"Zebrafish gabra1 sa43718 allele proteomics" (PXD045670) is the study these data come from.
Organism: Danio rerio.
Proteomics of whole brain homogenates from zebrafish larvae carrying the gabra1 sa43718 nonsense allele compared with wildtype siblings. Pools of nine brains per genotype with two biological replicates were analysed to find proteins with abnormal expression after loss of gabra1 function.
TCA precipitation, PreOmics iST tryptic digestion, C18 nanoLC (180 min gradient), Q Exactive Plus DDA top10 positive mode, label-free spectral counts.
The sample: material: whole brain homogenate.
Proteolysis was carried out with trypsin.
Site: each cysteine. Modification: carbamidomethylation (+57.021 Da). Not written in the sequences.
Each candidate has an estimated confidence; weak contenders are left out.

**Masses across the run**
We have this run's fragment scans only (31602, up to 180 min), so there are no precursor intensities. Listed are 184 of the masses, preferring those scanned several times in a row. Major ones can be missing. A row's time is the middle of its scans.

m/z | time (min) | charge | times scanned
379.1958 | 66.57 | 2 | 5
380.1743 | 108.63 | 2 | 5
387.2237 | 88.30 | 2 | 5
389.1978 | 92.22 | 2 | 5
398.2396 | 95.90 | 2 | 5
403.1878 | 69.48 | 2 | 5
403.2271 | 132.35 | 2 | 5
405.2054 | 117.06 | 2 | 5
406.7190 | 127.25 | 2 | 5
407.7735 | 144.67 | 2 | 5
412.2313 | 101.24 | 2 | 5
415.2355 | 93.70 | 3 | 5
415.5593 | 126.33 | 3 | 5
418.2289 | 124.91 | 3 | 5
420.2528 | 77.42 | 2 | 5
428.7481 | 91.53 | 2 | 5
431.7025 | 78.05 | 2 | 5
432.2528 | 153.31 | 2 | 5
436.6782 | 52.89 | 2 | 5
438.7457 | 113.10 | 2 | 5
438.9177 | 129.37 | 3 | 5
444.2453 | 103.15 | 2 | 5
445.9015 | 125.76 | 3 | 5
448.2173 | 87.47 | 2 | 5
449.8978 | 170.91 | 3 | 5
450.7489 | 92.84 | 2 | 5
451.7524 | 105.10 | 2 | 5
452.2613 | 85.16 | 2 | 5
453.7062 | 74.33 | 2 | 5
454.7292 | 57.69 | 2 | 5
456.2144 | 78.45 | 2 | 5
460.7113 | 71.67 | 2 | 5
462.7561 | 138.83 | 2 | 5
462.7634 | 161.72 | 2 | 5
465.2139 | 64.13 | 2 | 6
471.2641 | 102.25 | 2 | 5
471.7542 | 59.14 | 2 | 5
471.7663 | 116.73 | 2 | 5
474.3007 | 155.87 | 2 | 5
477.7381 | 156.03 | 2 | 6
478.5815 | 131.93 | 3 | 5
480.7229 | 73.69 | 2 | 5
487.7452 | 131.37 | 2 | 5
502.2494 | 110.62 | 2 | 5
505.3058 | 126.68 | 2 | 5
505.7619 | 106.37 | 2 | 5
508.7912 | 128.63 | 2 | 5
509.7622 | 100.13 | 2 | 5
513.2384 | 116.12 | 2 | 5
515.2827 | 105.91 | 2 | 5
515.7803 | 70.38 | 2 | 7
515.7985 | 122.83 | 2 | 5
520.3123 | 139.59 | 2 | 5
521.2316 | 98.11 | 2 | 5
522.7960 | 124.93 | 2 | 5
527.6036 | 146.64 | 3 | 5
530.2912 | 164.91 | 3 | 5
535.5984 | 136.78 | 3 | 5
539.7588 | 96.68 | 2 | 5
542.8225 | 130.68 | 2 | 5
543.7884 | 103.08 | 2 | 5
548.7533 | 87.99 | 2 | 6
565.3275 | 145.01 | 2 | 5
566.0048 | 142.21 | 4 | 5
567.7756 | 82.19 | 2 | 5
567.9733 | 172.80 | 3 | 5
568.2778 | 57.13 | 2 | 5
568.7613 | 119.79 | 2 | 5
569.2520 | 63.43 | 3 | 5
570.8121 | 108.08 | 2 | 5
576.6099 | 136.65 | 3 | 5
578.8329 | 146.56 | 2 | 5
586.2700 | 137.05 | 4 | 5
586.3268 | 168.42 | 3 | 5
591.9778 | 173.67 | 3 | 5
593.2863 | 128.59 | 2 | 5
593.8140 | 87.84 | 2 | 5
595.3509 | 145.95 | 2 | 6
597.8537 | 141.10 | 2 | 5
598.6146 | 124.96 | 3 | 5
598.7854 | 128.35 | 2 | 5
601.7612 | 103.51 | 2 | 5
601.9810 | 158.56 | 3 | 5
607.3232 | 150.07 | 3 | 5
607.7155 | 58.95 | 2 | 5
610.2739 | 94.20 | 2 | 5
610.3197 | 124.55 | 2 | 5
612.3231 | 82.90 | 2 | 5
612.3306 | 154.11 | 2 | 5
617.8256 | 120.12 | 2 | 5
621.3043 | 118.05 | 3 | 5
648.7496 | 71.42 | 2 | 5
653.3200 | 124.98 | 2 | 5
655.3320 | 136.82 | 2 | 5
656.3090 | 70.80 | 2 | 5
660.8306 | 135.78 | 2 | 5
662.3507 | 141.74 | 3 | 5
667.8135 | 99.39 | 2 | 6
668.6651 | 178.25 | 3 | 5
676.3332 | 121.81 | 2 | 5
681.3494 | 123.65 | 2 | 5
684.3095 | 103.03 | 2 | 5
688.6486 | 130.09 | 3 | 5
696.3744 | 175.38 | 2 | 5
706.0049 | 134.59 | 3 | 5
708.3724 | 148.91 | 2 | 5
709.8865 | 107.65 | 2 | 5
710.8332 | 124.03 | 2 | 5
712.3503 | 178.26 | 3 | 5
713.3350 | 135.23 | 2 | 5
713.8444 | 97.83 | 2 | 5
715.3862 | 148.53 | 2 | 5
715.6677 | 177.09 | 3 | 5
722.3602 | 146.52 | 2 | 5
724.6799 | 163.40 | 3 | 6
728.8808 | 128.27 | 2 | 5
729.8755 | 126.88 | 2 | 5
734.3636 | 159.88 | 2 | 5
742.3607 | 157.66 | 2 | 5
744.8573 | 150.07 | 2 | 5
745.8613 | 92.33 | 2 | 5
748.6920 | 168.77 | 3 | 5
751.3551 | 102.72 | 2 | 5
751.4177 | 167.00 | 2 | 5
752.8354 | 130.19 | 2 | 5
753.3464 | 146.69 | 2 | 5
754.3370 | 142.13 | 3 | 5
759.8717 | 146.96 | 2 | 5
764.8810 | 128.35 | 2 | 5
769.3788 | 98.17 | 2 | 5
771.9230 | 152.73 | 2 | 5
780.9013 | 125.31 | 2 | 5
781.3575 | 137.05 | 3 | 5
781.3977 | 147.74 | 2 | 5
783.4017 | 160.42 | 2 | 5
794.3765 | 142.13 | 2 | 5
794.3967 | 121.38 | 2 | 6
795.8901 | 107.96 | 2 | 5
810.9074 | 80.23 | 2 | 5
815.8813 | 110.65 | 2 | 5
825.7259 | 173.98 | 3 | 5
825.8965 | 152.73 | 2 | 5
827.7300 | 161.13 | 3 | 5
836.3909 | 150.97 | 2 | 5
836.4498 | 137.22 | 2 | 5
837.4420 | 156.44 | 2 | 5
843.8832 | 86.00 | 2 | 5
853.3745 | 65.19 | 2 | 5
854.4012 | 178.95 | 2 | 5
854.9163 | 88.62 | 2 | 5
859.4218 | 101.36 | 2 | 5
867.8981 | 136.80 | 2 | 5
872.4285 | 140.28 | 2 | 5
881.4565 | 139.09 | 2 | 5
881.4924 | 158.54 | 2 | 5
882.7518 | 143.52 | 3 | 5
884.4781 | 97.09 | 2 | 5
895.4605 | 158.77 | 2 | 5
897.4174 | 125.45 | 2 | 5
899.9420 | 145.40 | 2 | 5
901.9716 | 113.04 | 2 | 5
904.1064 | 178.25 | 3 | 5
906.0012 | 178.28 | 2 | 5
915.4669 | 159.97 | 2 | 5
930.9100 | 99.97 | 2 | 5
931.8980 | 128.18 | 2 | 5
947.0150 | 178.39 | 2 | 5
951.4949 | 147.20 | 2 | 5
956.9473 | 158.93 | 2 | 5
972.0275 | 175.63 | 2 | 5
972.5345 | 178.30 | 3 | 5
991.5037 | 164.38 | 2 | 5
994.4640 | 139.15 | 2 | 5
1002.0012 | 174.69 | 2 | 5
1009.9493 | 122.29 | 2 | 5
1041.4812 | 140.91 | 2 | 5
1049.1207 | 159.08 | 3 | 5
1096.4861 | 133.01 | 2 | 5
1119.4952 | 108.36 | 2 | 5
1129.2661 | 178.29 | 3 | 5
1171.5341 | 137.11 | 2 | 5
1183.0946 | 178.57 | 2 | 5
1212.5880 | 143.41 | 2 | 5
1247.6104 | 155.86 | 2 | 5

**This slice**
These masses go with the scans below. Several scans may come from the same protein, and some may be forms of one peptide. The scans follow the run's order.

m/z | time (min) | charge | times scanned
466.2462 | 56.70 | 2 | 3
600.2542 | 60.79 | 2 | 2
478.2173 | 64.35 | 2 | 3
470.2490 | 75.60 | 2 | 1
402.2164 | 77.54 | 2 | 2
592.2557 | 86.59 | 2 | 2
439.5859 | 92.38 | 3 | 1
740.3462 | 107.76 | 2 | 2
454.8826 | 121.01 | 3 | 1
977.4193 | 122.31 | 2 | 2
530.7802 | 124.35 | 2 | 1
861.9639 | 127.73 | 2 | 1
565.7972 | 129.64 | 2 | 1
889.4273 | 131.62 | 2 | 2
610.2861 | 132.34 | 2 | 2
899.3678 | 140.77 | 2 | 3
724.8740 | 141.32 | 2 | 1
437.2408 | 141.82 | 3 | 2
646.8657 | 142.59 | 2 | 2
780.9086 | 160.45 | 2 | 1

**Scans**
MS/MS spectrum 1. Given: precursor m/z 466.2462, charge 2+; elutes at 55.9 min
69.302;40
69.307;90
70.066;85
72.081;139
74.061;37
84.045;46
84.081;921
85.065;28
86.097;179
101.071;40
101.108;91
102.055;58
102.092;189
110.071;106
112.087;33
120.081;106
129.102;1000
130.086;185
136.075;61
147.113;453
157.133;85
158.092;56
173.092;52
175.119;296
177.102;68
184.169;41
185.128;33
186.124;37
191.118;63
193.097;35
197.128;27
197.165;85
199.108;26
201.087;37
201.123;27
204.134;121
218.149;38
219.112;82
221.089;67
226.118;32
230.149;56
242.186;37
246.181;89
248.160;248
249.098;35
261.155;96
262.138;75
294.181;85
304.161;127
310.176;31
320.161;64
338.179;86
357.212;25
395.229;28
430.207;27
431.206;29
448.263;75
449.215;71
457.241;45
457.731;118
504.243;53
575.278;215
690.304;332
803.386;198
Fragment matches: 175.119 [y1 +R], 304.161 [y2 +E], 504.243 [y4 +AE], 575.278 [y5 +A], 690.304 [y6 +D], 803.386 [y7 +L], 242.186 [b2 +KL], 357.212 [b3 +D], 158.092 [y1-NH3], 101.108 [a1], 457.241 [p-H2O 2+], 457.731 [p-NH3 2+], 84.045 [imm E-H2O], 84.081 [imm K-NH3], 86.097 [imm L/I], 102.055 [imm E], 112.087 [imm R-NH3]
Sequence: KLDAAEER
How sure: secure, 99%
Source protein: Stathmin (stmn1b, Q568Q7)

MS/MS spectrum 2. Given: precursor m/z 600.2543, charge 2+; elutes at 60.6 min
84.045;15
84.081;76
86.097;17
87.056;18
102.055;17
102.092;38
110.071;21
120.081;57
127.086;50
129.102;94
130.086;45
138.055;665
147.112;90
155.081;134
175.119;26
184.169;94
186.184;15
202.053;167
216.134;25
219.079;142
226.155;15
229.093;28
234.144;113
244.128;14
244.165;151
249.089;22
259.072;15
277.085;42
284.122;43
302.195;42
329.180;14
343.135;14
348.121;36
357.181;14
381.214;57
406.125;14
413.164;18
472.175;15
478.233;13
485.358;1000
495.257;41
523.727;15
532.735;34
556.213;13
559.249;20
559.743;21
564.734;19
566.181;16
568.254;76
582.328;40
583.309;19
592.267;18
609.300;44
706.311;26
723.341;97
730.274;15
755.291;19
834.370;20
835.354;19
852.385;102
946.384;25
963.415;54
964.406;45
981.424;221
Fragment matches: 147.112 [y1 +K], 234.144 [y2 +S], 381.214 [y3 +F], 495.257 [y4 +N], 609.300 [y5 +N], 723.341 [y6 +N], 852.385 [y7 +E], 981.424 [y8 +E], 564.734 [y9 2+ +M[Oxidation]], 219.079 [b2 +AM[Oxidation]], 348.121 [b3 +E], 129.102 [y1-H2O], 130.086 [y1-NH3], 216.134 [y2-H2O], 478.233 [y4-NH3], 592.267 [y5-NH3], 706.311 [y6-NH3], 834.370 [y7-H2O], 835.354 [y7-NH3], 963.415 [y8-H2O], 964.406 [y8-NH3], 532.735 [y9-CH4SO 2+], 155.081 [b2-CH4SO], 284.122 [b3-CH4SO], 413.164 [b4-CH4SO], 755.291 [b7-CH4SO], 568.254 [p-CH4SO 2+], 343.135 [internal NNN], 406.125 [internal M[Oxidation]EE], 472.175 [internal ENNN], 84.045 [imm E-H2O], 84.081 [imm K-NH3], 87.056 [imm N], 102.055 [imm E], 120.081 [imm F]
Sequence: AM[Oxidation]EENNNFSK
How sure: secure, 99%
Source protein: Stathmin (stmn1b, Q568Q7)

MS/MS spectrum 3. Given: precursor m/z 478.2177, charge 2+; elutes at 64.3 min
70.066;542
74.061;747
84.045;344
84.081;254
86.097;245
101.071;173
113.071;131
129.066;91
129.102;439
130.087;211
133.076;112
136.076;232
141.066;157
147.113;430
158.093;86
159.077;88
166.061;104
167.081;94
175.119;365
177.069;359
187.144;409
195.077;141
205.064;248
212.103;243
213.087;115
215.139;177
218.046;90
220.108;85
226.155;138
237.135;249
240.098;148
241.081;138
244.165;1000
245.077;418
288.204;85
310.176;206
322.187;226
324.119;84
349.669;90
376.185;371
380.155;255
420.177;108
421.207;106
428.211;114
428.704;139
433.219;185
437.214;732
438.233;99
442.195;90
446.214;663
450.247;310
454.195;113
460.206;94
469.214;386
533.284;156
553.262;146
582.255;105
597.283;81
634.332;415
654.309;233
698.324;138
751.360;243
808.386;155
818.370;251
Fragment matches: 147.113 [y1 +K], 310.176 [y2 +Y], 438.233 [y3 +Q], 553.262 [y4 +D], 654.309 [y5 +T], 751.360 [y6 +P], 376.185 [y6 2+], 808.386 [y7 +G], 205.064 [b2 +M[Oxidation]G], 129.102 [y1-H2O], 130.087 [y1-NH3], 421.207 [y3-NH3], 141.066 [b2-CH4SO], 454.195 [b5-CH4SO], 582.255 [b6-CH4SO], 177.069 [a2], 446.214 [p-CH4SO 2+], 442.195 [internal PTDQ], 70.066 [imm P], 74.061 [imm T], 84.045 [imm Q-NH3], 84.081 [imm K-NH3], 101.071 [imm Q], 136.076 [imm Y]
Sequence: M[Oxidation]GPTDQYK
How sure: probable, 90%
Source protein: a variant or close relative of Cytochrome c oxidase subunit NDUFA4 (ndufa4, Q6PBH5)

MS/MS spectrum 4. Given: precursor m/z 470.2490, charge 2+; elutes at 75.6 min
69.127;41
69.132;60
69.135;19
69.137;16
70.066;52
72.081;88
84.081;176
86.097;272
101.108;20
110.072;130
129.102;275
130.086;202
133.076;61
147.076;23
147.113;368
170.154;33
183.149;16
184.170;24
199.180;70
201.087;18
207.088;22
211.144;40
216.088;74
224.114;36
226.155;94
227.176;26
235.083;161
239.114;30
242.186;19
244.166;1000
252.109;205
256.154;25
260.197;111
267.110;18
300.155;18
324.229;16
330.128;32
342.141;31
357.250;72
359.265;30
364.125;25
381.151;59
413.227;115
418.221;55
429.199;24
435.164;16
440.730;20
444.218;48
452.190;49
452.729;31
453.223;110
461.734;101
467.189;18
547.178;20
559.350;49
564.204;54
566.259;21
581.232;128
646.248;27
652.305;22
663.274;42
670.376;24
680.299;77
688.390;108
Fragment matches: 147.113 [y1 +K], 260.197 [y2 +L], 359.265 [y3 +V], 559.350 [y5 +AE], 688.390 [y6 +E], 413.227 [y7 2+ +H], 252.109 [b2 +NH], 381.151 [b3 +E], 452.190 [b4 +A], 581.232 [b5 +E], 680.299 [b6 +V], 129.102 [y1-H2O], 130.086 [y1-NH3], 242.186 [y2-H2O], 670.376 [y6-H2O], 235.083 [b2-NH3], 364.125 [b3-NH3], 435.164 [b4-NH3], 564.204 [b5-NH3], 663.274 [b6-NH3], 224.114 [a2], 652.305 [a6], 461.734 [p-NH3 2+], 201.087 [internal EA], 239.114 [internal HE-CO], 267.110 [internal HE], 300.155 [internal AEV], 330.128 [internal EAE], 429.199 [internal EAEV], 467.189 [internal HEAE], 72.081 [imm V], 84.081 [imm K-NH3], 86.097 [imm L/I], 101.108 [imm K], 110.072 [imm H]
Sequence: NHEAEVLK
How sure: secure, 99%
Source protein: Stathmin (stmn1b, Q568Q7)

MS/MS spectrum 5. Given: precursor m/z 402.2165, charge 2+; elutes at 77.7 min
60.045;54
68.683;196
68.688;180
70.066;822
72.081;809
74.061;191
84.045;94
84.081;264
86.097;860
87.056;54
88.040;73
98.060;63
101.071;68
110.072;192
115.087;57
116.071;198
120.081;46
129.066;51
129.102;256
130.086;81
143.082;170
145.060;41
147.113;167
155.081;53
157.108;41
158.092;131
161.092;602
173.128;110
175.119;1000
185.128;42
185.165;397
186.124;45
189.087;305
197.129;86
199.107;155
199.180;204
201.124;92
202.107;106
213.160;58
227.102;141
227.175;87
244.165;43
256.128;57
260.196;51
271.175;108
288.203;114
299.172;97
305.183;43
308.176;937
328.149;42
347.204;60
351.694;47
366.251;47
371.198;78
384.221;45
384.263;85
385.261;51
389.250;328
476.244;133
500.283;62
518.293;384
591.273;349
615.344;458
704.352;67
Fragment matches: 175.119 [y1 +R], 288.203 [y2 +L], 389.250 [y3 +T], 518.293 [y4 +E], 615.344 [y5 +P], 308.176 [y5 2+], 351.694 [y6 2+ +S], 189.087 [b2 +TS], 157.108 [y1-H2O], 158.092 [y1-NH3], 271.175 [y2-NH3], 500.283 [y4-H2O], 299.172 [y5-H2O 2+], 74.061 [a1], 161.092 [a2], 199.107 [internal PE-CO], 227.102 [internal PE], 328.149 [internal PET], 60.045 [imm S], 70.066 [imm P], 84.045 [imm E-H2O], 86.097 [imm L/I]
Sequence: TSPETLR
How sure: secure, 99%
Source protein: Serine and arginine rich splicing factor 2a isoform X1 (srsf2a, A0AC58GV90)
Looks chimeric with: VLDETAR (2+, m/z 402.22): 213.160 [b2], 347.204 [y3], 476.244 [y4], 591.273 [y5], 704.352 [y6]

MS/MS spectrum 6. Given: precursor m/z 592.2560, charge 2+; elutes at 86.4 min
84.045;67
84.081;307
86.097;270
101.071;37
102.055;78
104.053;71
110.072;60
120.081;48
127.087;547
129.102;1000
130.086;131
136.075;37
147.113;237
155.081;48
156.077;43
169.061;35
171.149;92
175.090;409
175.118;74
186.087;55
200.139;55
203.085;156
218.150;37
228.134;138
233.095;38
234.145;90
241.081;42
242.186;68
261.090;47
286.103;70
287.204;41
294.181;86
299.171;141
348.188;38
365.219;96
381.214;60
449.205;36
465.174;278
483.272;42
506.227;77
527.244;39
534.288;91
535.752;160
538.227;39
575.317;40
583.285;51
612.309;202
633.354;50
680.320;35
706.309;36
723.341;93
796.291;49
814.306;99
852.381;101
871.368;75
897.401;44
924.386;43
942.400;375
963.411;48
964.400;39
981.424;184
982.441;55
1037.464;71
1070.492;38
Against scan 2, the neutral mass is about 16.00 Da lighter. Shared peaks include scan 2's y1, y2, y3, y6, y7 and y8. Shifted by that mass: scan 2's b2 to 203.085.
Fragment matches: 147.113 [y1 +K], 234.145 [y2 +S], 381.214 [y3 +F], 723.341 [y6 +NNN], 852.381 [y7 +E], 981.424 [y8 +E], 203.085 [b2 +AM], 129.102 [y1-H2O], 130.086 [y1-NH3], 706.309 [y6-NH3], 963.411 [y8-H2O], 964.400 [y8-NH3], 175.090 [a2], 84.045 [imm E-H2O], 84.081 [imm K-NH3], 102.055 [imm E], 104.053 [imm M], 120.081 [imm F]
Sequence: AMEENNNFSK
How sure: secure, 99%
Source protein: Stathmin (stmn1b, Q568Q7)

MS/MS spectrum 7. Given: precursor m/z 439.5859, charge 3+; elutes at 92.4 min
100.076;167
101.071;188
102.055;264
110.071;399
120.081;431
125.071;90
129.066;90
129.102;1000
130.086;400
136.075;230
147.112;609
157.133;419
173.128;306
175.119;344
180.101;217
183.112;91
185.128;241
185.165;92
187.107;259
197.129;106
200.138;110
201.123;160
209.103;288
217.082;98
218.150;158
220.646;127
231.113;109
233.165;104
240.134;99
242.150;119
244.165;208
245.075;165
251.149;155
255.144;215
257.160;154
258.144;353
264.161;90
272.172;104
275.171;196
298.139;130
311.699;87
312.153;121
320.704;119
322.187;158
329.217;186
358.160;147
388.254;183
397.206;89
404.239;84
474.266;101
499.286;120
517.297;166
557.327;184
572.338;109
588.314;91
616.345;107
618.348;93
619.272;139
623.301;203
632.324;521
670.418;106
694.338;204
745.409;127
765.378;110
Fragment matches: 147.112 [y1 +K], 275.171 [y2 +Q], 388.254 [y3 +I], 517.297 [y4 +E], 632.324 [y5 +D], 745.409 [y6 +L], 129.102 [b2 2+ +KK], 572.338 [b5 +EVS], 130.086 [y1-NH3], 257.160 [y2-H2O], 258.144 [y2-NH3], 499.286 [y4-H2O], 358.160 [internal LDE], 101.071 [imm Q], 102.055 [imm E]
Sequence: KKEVSLDEIQK
How sure: secure, 99%
Source protein: Stathmin (stmn1b, Q568Q7)

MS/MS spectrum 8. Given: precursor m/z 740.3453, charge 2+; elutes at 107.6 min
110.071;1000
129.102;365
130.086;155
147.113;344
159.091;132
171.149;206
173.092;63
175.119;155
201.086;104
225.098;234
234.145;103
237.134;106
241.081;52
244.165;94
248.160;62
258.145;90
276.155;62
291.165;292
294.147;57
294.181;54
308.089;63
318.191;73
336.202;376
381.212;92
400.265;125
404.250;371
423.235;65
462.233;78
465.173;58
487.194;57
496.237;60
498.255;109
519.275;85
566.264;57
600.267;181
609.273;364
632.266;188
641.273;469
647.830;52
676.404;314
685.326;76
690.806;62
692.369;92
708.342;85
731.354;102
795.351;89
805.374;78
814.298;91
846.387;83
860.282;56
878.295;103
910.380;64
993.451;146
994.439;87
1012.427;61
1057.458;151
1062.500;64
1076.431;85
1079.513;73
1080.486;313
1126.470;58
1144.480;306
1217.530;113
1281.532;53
Fragment matches: 147.113 [y1 +K], 234.145 [y2 +S], 291.165 [y3 +G], 404.250 [y4 +I], 519.275 [y5 +D], 795.351 [y7 +M[Oxidation]E], 910.380 [y8 +D], 1057.458 [y9 +F], 1144.480 [y10 +S], 1281.532 [y11 +H], 641.273 [y11 2+], 690.806 [y12 2+ +V], 336.202 [b3 +VVH], 423.235 [b4 +S], 685.326 [b6 +FD], 1076.431 [b9 +M[Oxidation]ED], 129.102 [y1-H2O], 130.086 [y1-NH3], 731.354 [y7-CH4SO], 846.387 [y8-CH4SO], 993.451 [y9-CH4SO], 1080.486 [y10-CH4SO], 1126.470 [y10-H2O], 609.273 [y11-CH4SO 2+], 632.266 [y11-H2O 2+], 318.191 [b3-H2O], 171.149 [a2], 708.342 [p-CH4SO 2+], 225.098 [internal HS], 237.134 [internal VH], 258.145 [internal IGS], 487.194 [internal HSFD], 110.071 [imm H]
Sequence: VVHSFDM[Oxidation]EDIGSK
How sure: secure, 99%
Source protein: Uncharacterized protein LOC541492 (zgc:110843, Q58EB0)

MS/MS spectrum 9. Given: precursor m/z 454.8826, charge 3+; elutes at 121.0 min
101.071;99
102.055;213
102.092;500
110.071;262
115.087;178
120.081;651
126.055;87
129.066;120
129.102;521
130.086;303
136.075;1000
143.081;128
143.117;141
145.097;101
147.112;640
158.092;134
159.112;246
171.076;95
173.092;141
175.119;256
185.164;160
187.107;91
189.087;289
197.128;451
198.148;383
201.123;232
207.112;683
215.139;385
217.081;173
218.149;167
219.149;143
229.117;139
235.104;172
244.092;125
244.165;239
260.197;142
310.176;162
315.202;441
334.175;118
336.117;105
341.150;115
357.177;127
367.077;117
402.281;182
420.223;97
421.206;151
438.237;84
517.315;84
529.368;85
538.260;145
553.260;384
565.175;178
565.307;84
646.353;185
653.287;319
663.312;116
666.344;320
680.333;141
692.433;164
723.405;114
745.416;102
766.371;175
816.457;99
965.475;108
Fragment matches: 147.112 [y1 +K], 244.165 [y2 +P], 565.307 [y5 +SPH], 680.333 [y6 +D], 235.104 [b2 +SF], 129.102 [y1-H2O], 130.086 [y1-NH3], 663.312 [y6-NH3], 207.112 [a2], 336.117 [internal YGD], 110.071 [imm H], 120.081 [imm F], 136.075 [imm Y]
Sequence: SFYGDLDSPHPK
How sure: secure, 99%
Source protein: Microtubule cross-linking factor 3 isoform X1 (mtcl3b, A0A8M2B9L3)
Looks chimeric with: EELTAAVEDVRK (3+, m/z 453.91): 402.281 [y3], 646.353 [y5], 745.416 [y6], 816.457 [y7]

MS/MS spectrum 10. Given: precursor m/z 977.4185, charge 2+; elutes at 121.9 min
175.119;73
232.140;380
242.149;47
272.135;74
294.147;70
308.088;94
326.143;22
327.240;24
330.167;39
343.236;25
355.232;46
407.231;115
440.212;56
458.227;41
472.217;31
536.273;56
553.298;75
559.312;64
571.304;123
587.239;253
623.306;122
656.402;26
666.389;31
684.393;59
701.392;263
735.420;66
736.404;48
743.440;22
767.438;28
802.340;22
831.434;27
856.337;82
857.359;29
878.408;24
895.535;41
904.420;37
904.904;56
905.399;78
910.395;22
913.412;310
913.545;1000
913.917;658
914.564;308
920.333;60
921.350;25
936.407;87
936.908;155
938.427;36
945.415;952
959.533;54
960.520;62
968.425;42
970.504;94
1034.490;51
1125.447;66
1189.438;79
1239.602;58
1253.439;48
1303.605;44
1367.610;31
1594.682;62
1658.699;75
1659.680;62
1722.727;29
Fragment matches: 175.119 [y1 +R], 232.140 [y2 +G], 701.392 [y7], 1034.490 [y10 +AM[Oxidation]D], 272.135 [b2 +RD], 472.217 [b4 +AE], 587.239 [b5 +D], 920.333 [b8 +AM[Oxidation]D], 1253.439 [b11 +AM[Oxidation]D], 326.143 [b3-NH3], 856.337 [b8-CH4SO], 1189.438 [b11-CH4SO], 1658.699 [b16-CH4SO], 945.415 [p-CH4SO 2+]
Sequence: RDAEDAM[Oxidation]DAM[Oxidation]DGALLDGR
How sure: uncertain, 45%
Other contenders: RDAEDAM[Oxidation]DAM[Oxidation]DGAILDGR - uncertain, 45%
Source protein: Serine and arginine rich splicing factor 2a isoform X1 (srsf2a, A0AC58GV90)

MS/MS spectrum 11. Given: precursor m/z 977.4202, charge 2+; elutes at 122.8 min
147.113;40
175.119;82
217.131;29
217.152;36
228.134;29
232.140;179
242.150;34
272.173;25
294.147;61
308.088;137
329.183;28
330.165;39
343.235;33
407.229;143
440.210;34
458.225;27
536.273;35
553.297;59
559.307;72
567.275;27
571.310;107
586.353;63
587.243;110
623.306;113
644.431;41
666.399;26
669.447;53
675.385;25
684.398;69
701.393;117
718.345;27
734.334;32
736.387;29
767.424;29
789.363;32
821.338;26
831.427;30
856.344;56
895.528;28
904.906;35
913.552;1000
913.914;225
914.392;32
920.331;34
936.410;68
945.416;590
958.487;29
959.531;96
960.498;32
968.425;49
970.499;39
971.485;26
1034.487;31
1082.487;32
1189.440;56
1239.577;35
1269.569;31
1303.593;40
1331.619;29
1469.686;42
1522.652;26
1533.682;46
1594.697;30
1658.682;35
Fragment matches: 175.119 [y1 +R], 232.140 [y2 +G], 701.393 [y7], 1034.487 [y10 +AM[Oxidation]D], 587.243 [b5], 920.331 [b8 +AM[Oxidation]D], 970.499 [y10-CH4SO], 1303.593 [y13-CH4SO], 856.344 [b8-CH4SO], 1189.440 [b11-CH4SO], 945.416 [p-CH4SO 2+]
Sequence: RDAEDAM[Oxidation]DAM[Oxidation]DGALLDGR
How sure: uncertain, 45%
Other contenders: RDAEDAM[Oxidation]DAM[Oxidation]DGAILDGR - uncertain, 45%
Source protein: Serine and arginine rich splicing factor 2a isoform X1 (srsf2a, A0AC58GV90)

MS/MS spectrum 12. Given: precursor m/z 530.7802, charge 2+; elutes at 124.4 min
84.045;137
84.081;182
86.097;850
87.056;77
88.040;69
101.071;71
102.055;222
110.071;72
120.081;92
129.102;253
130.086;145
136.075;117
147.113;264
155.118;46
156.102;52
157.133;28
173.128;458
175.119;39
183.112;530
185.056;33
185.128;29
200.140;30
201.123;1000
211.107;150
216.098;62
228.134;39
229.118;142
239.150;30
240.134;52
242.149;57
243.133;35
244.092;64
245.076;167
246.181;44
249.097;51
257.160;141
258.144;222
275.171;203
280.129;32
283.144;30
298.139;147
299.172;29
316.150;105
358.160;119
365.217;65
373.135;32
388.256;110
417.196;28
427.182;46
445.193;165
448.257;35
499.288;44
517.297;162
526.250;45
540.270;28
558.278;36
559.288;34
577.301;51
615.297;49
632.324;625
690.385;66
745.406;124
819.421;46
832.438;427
Relative to scan 7, the neutral mass is about 256.19 Da lighter. Recurring here: scan 7's y1, y2, y3, y4, y5 and y6. Moved by the same mass: scan 7's b5 to 316.150 (b3 here).
Fragment matches: 147.113 [y1 +K], 275.171 [y2 +Q], 388.256 [y3 +I], 517.297 [y4 +E], 632.324 [y5 +D], 745.406 [y6 +L], 832.438 [y7 +S], 229.118 [b2 +EV], 316.150 [b3 +S], 129.102 [y1-H2O], 130.086 [y1-NH3], 257.160 [y2-H2O], 258.144 [y2-NH3], 499.288 [y4-H2O], 615.297 [y5-NH3], 211.107 [b2-H2O], 298.139 [b3-H2O], 526.250 [b5-H2O], 102.055 [a1], 201.123 [a2], 242.149 [internal IQ], 243.133 [internal EI], 245.076 [internal DE], 358.160 [internal LDE], 445.193 [internal SLDE], 84.045 [imm E-H2O], 84.081 [imm K-NH3], 86.097 [imm L/I], 88.040 [imm D], 101.071 [imm Q]
Sequence: EVSLDEIQK
How sure: secure, 99%
Source protein: Stathmin (stmn1b, Q568Q7)
Looks chimeric with: NEELEAMVK (2+, m/z 531.76): 244.092 [b2], 246.181 [y2], 373.135 [b3], 448.257 [y4], 577.301 [y5], 690.385 [y6], 819.421 [y7]

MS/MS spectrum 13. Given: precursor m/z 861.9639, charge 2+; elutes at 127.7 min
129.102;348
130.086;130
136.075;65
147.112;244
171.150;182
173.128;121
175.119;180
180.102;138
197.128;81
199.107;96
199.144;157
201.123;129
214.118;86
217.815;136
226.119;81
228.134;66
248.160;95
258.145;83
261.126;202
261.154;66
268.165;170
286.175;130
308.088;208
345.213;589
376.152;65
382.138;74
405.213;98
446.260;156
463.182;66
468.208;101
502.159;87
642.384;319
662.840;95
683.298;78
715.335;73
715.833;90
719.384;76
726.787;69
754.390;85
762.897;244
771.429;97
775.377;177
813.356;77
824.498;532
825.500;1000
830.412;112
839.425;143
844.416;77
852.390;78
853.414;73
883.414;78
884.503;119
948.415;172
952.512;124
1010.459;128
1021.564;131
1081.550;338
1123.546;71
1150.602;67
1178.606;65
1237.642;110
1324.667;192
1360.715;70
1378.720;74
Fragment matches: 147.112 [y1 +K], 248.160 [y2 +T], 345.213 [y3 +P], 446.260 [y4 +T], 642.384 [y6 +PV], 771.429 [y7 +E], 884.503 [y8 +L], 1021.564 [y9 +H], 1150.602 [y10 +E], 1237.642 [y11 +S], 1324.667 [y12 +S], 662.840 [y12 2+], 719.384 [y13 2+ +I], 762.897 [y14 2+ +S], 199.144 [b2 +VV], 286.175 [b3 +S], 839.425 [b8], 952.512 [b9 +L], 1081.550 [b10 +E], 1178.606 [b11 +P], 1378.720 [b13 +VT], 129.102 [y1-H2O], 130.086 [y1-NH3], 754.390 [y7-NH3], 268.165 [b3-H2O], 1360.715 [b13-H2O], 171.150 [a2], 173.128 [internal SI-CO], 197.128 [internal PV], 199.107 [internal TP], 201.123 [internal SI]
Sequence: VVSISSEHLEPVTPTK
How sure: secure, 99%
Source protein: Transcription elongation factor SPT5 (supt5h, Q9DDT5)

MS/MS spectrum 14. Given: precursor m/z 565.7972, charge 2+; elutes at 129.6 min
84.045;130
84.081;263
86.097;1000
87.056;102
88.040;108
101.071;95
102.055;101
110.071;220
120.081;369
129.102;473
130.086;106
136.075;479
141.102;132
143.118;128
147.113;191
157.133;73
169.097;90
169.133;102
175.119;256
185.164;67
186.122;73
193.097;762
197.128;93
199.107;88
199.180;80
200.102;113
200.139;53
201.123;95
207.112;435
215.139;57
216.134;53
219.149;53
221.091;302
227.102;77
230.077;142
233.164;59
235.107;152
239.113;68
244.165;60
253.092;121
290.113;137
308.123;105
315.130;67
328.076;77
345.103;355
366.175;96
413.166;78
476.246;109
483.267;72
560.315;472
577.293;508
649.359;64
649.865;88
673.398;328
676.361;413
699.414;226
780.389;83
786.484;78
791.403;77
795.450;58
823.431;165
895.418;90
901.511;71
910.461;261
Fragment matches: 175.119 [y1 +R], 560.315 [y5], 673.398 [y6 +I], 786.484 [y7 +L], 901.511 [y8 +D], 230.077 [b2 +DN], 345.103 [b3 +D], 328.076 [b3-NH3], 88.040 [a1], 84.045 [imm Q-NH3], 86.097 [imm L/I], 87.056 [imm N], 101.071 [imm Q]
Sequence: DNDLIGQTVR
How sure: probable, 90%
Source protein: Transcription elongation factor SPT5 (supt5h, Q9DDT5)
Looks chimeric with: GYSFVTTAER (2+, m/z 565.78): 221.091 [b2], 308.123 [b3], 476.246 [y4], 577.293 [y5], 676.361 [y6], 823.431 [y7], 910.461 [y8]

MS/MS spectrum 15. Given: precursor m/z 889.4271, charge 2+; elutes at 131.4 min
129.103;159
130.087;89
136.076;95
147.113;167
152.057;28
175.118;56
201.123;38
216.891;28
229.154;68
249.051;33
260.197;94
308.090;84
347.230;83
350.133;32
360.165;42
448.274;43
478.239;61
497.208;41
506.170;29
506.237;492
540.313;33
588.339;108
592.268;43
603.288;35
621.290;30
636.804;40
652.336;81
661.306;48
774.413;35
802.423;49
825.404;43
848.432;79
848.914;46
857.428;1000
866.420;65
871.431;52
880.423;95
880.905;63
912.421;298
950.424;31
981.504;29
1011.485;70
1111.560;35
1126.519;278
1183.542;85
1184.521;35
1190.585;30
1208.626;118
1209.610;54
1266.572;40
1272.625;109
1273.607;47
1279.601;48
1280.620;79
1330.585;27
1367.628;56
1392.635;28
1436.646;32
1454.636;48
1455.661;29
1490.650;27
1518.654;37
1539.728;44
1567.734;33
Fragment matches: 147.113 [y1 +K], 260.197 [y2 +L], 347.230 [y3 +S], 448.274 [y4 +T], 652.336 [y6 +GM[Oxidation]], 866.420 [y8 +VD], 1272.625 [y12], 636.804 [y12 2+], 350.133 [b3 +[Acetyl]-SYG], 506.237 [b4 +R], 603.288 [b5 +P], 912.421 [b8 +PPD], 1011.485 [b9 +V], 1126.519 [b10 +D], 1183.542 [b11 +G], 592.268 [b11 2+], 1330.585 [b12 +M[Oxidation]], 1518.654 [b14 +TS], 129.103 [y1-H2O], 130.087 [y1-NH3], 588.339 [y6-CH4SO], 848.432 [y8-H2O], 1111.560 [y11-CH4SO], 1266.572 [b12-CH4SO], 1367.628 [b13-CH4SO], 1567.734 [b15-CH4SO], 478.239 [a4], 1490.650 [a14], 857.428 [p-CH4SO 2+], 880.423 [p-H2O 2+], 880.905 [p-NH3 2+], 201.123 [internal SL], 621.290 [internal PPPDVD], 136.076 [imm Y]
Sequence: [Acetyl]-SYGRPPPDVDGM[Oxidation]TSLK
How sure: secure, 99%
Source protein: a variant or close relative of Serine and arginine rich splicing factor 2a isoform X1 (srsf2a, A0AC58GV90)

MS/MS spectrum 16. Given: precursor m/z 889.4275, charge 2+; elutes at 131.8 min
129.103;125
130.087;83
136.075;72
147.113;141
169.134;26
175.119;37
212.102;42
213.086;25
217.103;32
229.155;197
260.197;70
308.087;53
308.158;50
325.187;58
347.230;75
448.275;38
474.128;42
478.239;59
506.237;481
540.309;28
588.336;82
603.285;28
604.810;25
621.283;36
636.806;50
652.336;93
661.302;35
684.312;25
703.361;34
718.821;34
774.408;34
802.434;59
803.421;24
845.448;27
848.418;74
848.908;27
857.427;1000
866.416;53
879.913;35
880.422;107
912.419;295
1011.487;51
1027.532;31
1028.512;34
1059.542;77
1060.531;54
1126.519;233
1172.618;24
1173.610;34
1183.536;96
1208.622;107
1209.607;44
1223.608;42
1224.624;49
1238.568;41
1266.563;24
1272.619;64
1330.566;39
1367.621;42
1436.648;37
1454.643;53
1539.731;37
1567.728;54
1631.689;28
Same precursor as scan 15 and at about the same time. Recurring here: scan 15's y1, y2, y3, y4, y6, y8, y12 and y12 2+.
Fragment matches: 147.113 [y1 +K], 260.197 [y2 +L], 347.230 [y3 +S], 448.275 [y4 +T], 652.336 [y6 +GM[Oxidation]], 866.416 [y8 +VD], 1272.619 [y12], 636.806 [y12 2+], 506.237 [b4], 603.285 [b5 +P], 912.419 [b8 +PPD], 1011.487 [b9 +V], 1126.519 [b10 +D], 1183.536 [b11 +G], 1330.566 [b12 +M[Oxidation]], 129.103 [y1-H2O], 130.087 [y1-NH3], 588.336 [y6-CH4SO], 703.361 [y7-CH4SO], 802.434 [y8-CH4SO], 848.418 [y8-H2O], 604.810 [y12-CH4SO 2+], 1367.621 [b13-CH4SO], 1454.643 [b14-CH4SO], 1567.728 [b15-CH4SO], 478.239 [a4], 857.427 [p-CH4SO 2+], 880.422 [p-H2O 2+], 213.086 [internal PD], 621.283 [internal PPPDVD], 136.075 [imm Y]
Sequence: [Acetyl]-SYGRPPPDVDGM[Oxidation]TSLK
How sure: secure, 99%
Source protein: a variant or close relative of Serine and arginine rich splicing factor 2a isoform X1 (srsf2a, A0AC58GV90)

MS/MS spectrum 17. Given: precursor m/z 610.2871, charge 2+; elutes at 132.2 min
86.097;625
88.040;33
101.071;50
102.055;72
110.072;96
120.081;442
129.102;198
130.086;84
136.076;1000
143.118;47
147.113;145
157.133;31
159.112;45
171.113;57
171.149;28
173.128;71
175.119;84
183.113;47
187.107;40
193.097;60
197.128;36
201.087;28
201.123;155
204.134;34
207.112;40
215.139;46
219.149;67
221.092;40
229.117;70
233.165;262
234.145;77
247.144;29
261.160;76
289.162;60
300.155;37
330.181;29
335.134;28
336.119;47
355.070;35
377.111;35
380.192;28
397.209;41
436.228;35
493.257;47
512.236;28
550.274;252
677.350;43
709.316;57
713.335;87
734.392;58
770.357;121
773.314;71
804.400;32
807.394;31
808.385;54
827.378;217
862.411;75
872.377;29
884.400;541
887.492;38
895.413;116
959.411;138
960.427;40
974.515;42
Fragment matches: 147.113 [y1 +K], 234.145 [y2 +S], 397.209 [y3 +Y], 512.236 [y4 +D], 773.314 [y6 +NM[Oxidation]], 872.377 [y7 +V], 959.411 [y8 +S], 261.160 [b2 +LF], 129.102 [y1-H2O], 130.086 [y1-NH3], 709.316 [y6-CH4SO], 808.385 [y7-CH4SO], 895.413 [y8-CH4SO], 330.181 [b3-H2O], 233.165 [a2], 159.112 [internal SV-CO], 187.107 [internal SV], 377.111 [internal NM[Oxidation]D], 86.097 [imm L/I], 88.040 [imm D], 120.081 [imm F], 136.076 [imm Y]
Sequence: LFSVNM[Oxidation]DYSK
How sure: secure, 99%
Source protein: Cytochrome c oxidase subunit NDUFA4 (ndufa4, Q6PBH5)
Looks chimeric with: DGYGGGYGGFGGR (2+, m/z 610.26): 175.119 [y1], 289.162 [y3], 336.119 [b3], 436.228 [y4], 550.274 [y6], 713.335 [y7], 770.357 [y8], 827.378 [y9], 884.400 [y10]

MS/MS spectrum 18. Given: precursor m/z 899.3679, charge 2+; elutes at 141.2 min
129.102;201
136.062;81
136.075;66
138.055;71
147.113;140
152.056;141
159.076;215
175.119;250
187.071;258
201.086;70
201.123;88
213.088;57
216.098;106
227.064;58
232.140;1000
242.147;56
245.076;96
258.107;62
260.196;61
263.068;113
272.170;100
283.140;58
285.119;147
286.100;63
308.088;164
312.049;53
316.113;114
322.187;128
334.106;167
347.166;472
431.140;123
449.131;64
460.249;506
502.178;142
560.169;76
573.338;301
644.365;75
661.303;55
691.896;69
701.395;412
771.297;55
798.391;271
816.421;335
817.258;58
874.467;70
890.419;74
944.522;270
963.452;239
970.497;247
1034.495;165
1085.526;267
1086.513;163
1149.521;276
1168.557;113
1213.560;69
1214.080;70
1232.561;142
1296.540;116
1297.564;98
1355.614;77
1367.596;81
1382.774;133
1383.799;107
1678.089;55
Fragment matches: 175.119 [y1 +R], 232.140 [y2 +G], 347.166 [y3 +D], 460.249 [y4 +L], 573.338 [y5 +L], 644.365 [y6 +A], 701.395 [y7 +G], 816.421 [y8 +D], 963.452 [y9 +M[Oxidation]], 1034.495 [y10 +A], 1149.521 [y11 +D], 1296.540 [y12 +M[Oxidation]], 1367.596 [y13 +A], 187.071 [b2 +DA], 316.113 [b3 +E], 431.140 [b4 +D], 502.178 [b5 +A], 970.497 [y10-CH4SO], 1085.526 [y11-CH4SO], 1232.561 [y12-CH4SO], 817.258 [b8-H2O], 159.076 [a2], 201.086 [internal AE], 227.064 [internal ED-H2O], 242.147 [internal GAL], 245.076 [internal ED], 263.068 [internal M[Oxidation]D], 334.106 [internal DAM[Oxidation]], 449.131 [internal DAM[Oxidation]D]
Sequence: DAEDAM[Oxidation]DAM[Oxidation]DGALLDGR
How sure: uncertain, 50%
Other contenders: DAEDAM[Oxidation]DAM[Oxidation]DGAILDGR - uncertain, 50%
Source protein: Serine and arginine rich splicing factor 2a isoform X1 (srsf2a, A0AC58GV90)

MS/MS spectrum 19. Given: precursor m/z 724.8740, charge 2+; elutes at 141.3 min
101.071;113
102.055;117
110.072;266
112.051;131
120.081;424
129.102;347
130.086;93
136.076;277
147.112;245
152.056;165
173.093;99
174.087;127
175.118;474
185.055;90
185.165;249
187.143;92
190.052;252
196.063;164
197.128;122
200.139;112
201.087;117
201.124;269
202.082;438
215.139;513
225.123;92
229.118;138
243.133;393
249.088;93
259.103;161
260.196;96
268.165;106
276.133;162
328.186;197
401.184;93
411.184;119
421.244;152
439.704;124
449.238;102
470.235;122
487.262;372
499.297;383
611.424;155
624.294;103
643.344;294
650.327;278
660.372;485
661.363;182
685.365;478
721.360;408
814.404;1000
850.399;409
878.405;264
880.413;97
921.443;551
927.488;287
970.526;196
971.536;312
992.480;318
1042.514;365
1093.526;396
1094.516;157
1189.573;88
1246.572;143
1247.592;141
Fragment matches: 175.118 [y1 +R], 487.262 [y4 +PNT], 650.327 [y5 +Y], 721.360 [y6 +A], 850.399 [y7 +E], 921.443 [y8 +A], 992.480 [y9 +A], 1093.526 [y10 +T], 243.133 [b2 +EL], 470.235 [y4-NH3], 1189.573 [y11-NH3], 225.123 [b2-H2O], 102.055 [a1], 215.139 [a2], 136.076 [imm Y]
Sequence: ELLTAAEAYPNTR
How sure: secure, 99%
Source protein: Kynurenine 3-monooxygenase (kmo, Q1RLY6)
Looks chimeric with: NSGFDIEGEGPAVR (2+, m/z 724.34): 202.082 [b2], 259.103 [b3], 499.297 [y5], 685.365 [y7], 814.404 [y8], 927.488 [y9], 1042.514 [y10]

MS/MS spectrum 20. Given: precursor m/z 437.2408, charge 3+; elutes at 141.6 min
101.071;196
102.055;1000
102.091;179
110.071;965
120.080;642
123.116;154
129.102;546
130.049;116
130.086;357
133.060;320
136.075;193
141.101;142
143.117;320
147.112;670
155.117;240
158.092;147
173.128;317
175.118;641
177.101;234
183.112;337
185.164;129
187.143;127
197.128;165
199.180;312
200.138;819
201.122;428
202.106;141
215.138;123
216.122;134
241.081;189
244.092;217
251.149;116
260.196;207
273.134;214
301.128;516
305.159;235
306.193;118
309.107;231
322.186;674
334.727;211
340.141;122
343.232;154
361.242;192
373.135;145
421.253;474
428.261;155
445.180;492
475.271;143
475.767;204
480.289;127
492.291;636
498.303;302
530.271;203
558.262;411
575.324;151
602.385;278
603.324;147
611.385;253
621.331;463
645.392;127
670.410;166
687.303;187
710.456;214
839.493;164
Fragment matches: 147.112 [y1 +K], 260.196 [y2 +L], 361.242 [y3 +T], 498.303 [y4 +H], 611.385 [y5 +L], 306.193 [y5 2+], 710.456 [y6 +V], 839.493 [y7 +E], 129.102 [y1-H2O], 130.086 [y1-NH3], 343.232 [y3-H2O], 480.289 [y4-H2O], 475.271 [y8-H2O 2+], 475.767 [y8-NH3 2+], 200.138 [a2], 373.135 [internal DQE], 101.071 [imm Q], 102.055 [imm E], 110.071 [imm H]
Sequence: NLDQEVLHTLK
How sure: secure, 99%
Source protein: Laminin subunit beta-1b precursor (lamb1b, F1REL9)
Looks chimeric with: HYSGLEEAVFR (3+, m/z 436.55): 175.118 [y1], 301.128 [b2], 322.186 [y2], 421.253 [y3], 445.180 [b4], 492.291 [y4], 558.262 [b5], 621.331 [y5], 687.303 [b6]

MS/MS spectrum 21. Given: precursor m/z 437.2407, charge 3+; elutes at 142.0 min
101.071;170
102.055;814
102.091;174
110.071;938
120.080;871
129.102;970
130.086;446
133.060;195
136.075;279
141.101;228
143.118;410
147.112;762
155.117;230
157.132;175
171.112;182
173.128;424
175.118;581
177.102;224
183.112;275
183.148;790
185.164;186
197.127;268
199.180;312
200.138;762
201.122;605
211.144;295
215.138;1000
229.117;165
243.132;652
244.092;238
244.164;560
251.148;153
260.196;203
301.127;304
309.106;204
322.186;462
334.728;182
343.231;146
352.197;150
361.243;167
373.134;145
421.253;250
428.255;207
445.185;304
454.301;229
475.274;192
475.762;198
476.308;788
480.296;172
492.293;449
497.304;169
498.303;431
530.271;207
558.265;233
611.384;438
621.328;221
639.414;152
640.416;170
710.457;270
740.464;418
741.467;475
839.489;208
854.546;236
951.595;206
Same precursor as scan 20 and at about the same time. Recurring here: scan 20's y1, y2, y3, y4, y5, y6 and y7.
Fragment matches: 147.112 [y1 +K], 260.196 [y2 +L], 361.243 [y3 +T], 498.303 [y4 +H], 611.384 [y5 +L], 710.457 [y6 +V], 839.489 [y7 +E], 129.102 [y1-H2O], 130.086 [y1-NH3], 343.231 [y3-H2O], 475.274 [y8-H2O 2+], 475.762 [y8-NH3 2+], 200.138 [a2], 352.197 [internal LHT], 373.134 [internal DQE], 101.071 [imm Q], 102.055 [imm E], 110.071 [imm H]
Sequence: NLDQEVLHTLK
How sure: secure, 99%
Source protein: Laminin subunit beta-1b precursor (lamb1b, F1REL9)

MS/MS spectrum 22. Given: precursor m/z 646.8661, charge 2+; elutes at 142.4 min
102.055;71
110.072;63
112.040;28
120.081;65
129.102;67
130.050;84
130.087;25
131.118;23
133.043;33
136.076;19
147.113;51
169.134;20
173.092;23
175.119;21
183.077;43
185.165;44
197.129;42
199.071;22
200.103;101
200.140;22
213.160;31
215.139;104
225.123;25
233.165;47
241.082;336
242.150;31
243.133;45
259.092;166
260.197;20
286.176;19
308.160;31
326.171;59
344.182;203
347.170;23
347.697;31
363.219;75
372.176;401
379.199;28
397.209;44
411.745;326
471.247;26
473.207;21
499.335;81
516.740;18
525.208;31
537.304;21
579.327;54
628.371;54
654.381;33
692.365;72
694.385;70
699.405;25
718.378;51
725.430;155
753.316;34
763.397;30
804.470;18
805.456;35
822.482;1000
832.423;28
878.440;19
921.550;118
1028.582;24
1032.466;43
Fragment matches: no assignments
Sequence: no peptide assigned

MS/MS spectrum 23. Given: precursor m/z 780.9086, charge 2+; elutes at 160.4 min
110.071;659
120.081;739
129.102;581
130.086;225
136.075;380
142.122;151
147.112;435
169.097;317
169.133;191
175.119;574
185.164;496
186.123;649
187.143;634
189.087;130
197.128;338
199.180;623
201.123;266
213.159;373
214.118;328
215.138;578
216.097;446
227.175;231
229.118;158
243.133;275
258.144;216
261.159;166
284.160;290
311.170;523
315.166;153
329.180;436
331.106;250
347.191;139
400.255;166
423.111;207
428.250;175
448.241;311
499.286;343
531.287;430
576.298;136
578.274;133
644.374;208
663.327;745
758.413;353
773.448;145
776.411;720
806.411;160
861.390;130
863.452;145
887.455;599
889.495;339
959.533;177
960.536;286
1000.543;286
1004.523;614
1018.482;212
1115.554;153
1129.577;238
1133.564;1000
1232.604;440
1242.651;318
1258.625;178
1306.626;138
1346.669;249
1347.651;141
Fragment matches: 147.112 [y1 +K], 347.191 [y3 +AE], 448.241 [y4 +T], 576.298 [y5 +Q], 663.327 [y6 +S], 776.411 [y7 +L], 889.495 [y8 +I], 1004.523 [y9 +D], 1133.564 [y10 +E], 1346.669 [y12 +NV], 215.138 [b2 +LT], 329.180 [b3 +N], 428.250 [b4 +V], 129.102 [y1-H2O], 130.086 [y1-NH3], 258.144 [y2-H2O], 1115.554 [y10-H2O], 197.128 [b2-H2O], 311.170 [b3-H2O], 187.143 [a2], 400.255 [a4], 315.166 [internal TNV]
Sequence: LTNVEDILSQTAEK
How sure: secure, 99%
Source protein: Laminin subunit beta-1b precursor (lamb1b, F1REL9)

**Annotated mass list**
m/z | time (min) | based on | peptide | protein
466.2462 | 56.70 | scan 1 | KLDAAEER | stmn1b
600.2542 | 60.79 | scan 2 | AM[Oxidation]EENNNFSK | stmn1b
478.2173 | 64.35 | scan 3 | M[Oxidation]GPTDQYK | a variant or close relative of ndufa4
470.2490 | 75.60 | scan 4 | NHEAEVLK | stmn1b
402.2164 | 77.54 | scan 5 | TSPETLR | srsf2a
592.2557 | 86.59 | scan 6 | AMEENNNFSK | stmn1b
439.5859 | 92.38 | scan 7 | KKEVSLDEIQK | stmn1b
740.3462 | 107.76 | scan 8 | VVHSFDM[Oxidation]EDIGSK | Uncharacterized protein LOC541492 (Q58EB0)
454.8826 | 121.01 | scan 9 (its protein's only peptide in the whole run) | SFYGDLDSPHPK | mtcl3b (rests on one peptide)
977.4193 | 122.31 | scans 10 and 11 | RDAEDAM[Oxidation]DAM[Oxidation]DGALLDGR (I or L uncertain) | srsf2a
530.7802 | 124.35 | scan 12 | EVSLDEIQK | stmn1b
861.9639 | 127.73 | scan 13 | VVSISSEHLEPVTPTK | supt5h
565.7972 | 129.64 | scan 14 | DNDLIGQTVR | supt5h
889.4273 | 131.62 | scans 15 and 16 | [Acetyl]-SYGRPPPDVDGM[Oxidation]TSLK | a variant or close relative of srsf2a
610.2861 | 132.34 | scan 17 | LFSVNM[Oxidation]DYSK | ndufa4
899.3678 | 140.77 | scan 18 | DAEDAM[Oxidation]DAM[Oxidation]DGALLDGR (I or L uncertain) | srsf2a
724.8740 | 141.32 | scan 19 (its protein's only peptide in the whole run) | ELLTAAEAYPNTR | kmo (rests on one peptide)
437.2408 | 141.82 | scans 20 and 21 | NLDQEVLHTLK | lamb1b
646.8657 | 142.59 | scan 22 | unknown | -
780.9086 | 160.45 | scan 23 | LTNVEDILSQTAEK | lamb1b

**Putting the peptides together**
- Scans 1, 2, 4, 6, 7 and 12: 5 peptides of Stathmin (stmn1b, Q568Q7). These scans cover residues 44-62, 65-72 and 88-97 of its 149 residues.
- Scans 3 and 17: 2 peptides of Cytochrome c oxidase subunit NDUFA4 (ndufa4, Q6PBH5) or of its close relatives.
- Scans 5, 10, 11, 15, 16 and 18: 4 peptides of Serine and arginine rich splicing factor 2a isoform X1 (srsf2a, A0AC58GV90) or of its close relatives.
- Scans 13 and 14: 2 peptides of Transcription elongation factor SPT5 (supt5h, Q9DDT5). These scans cover residues 700-709 and 1020-1035 of its 1084 residues.
- Scans 20, 21 and 23: 2 peptides of Laminin subunit beta-1b precursor (lamb1b, F1REL9). These scans cover residues 1428-1438 and 1535-1548 of its 1767 residues.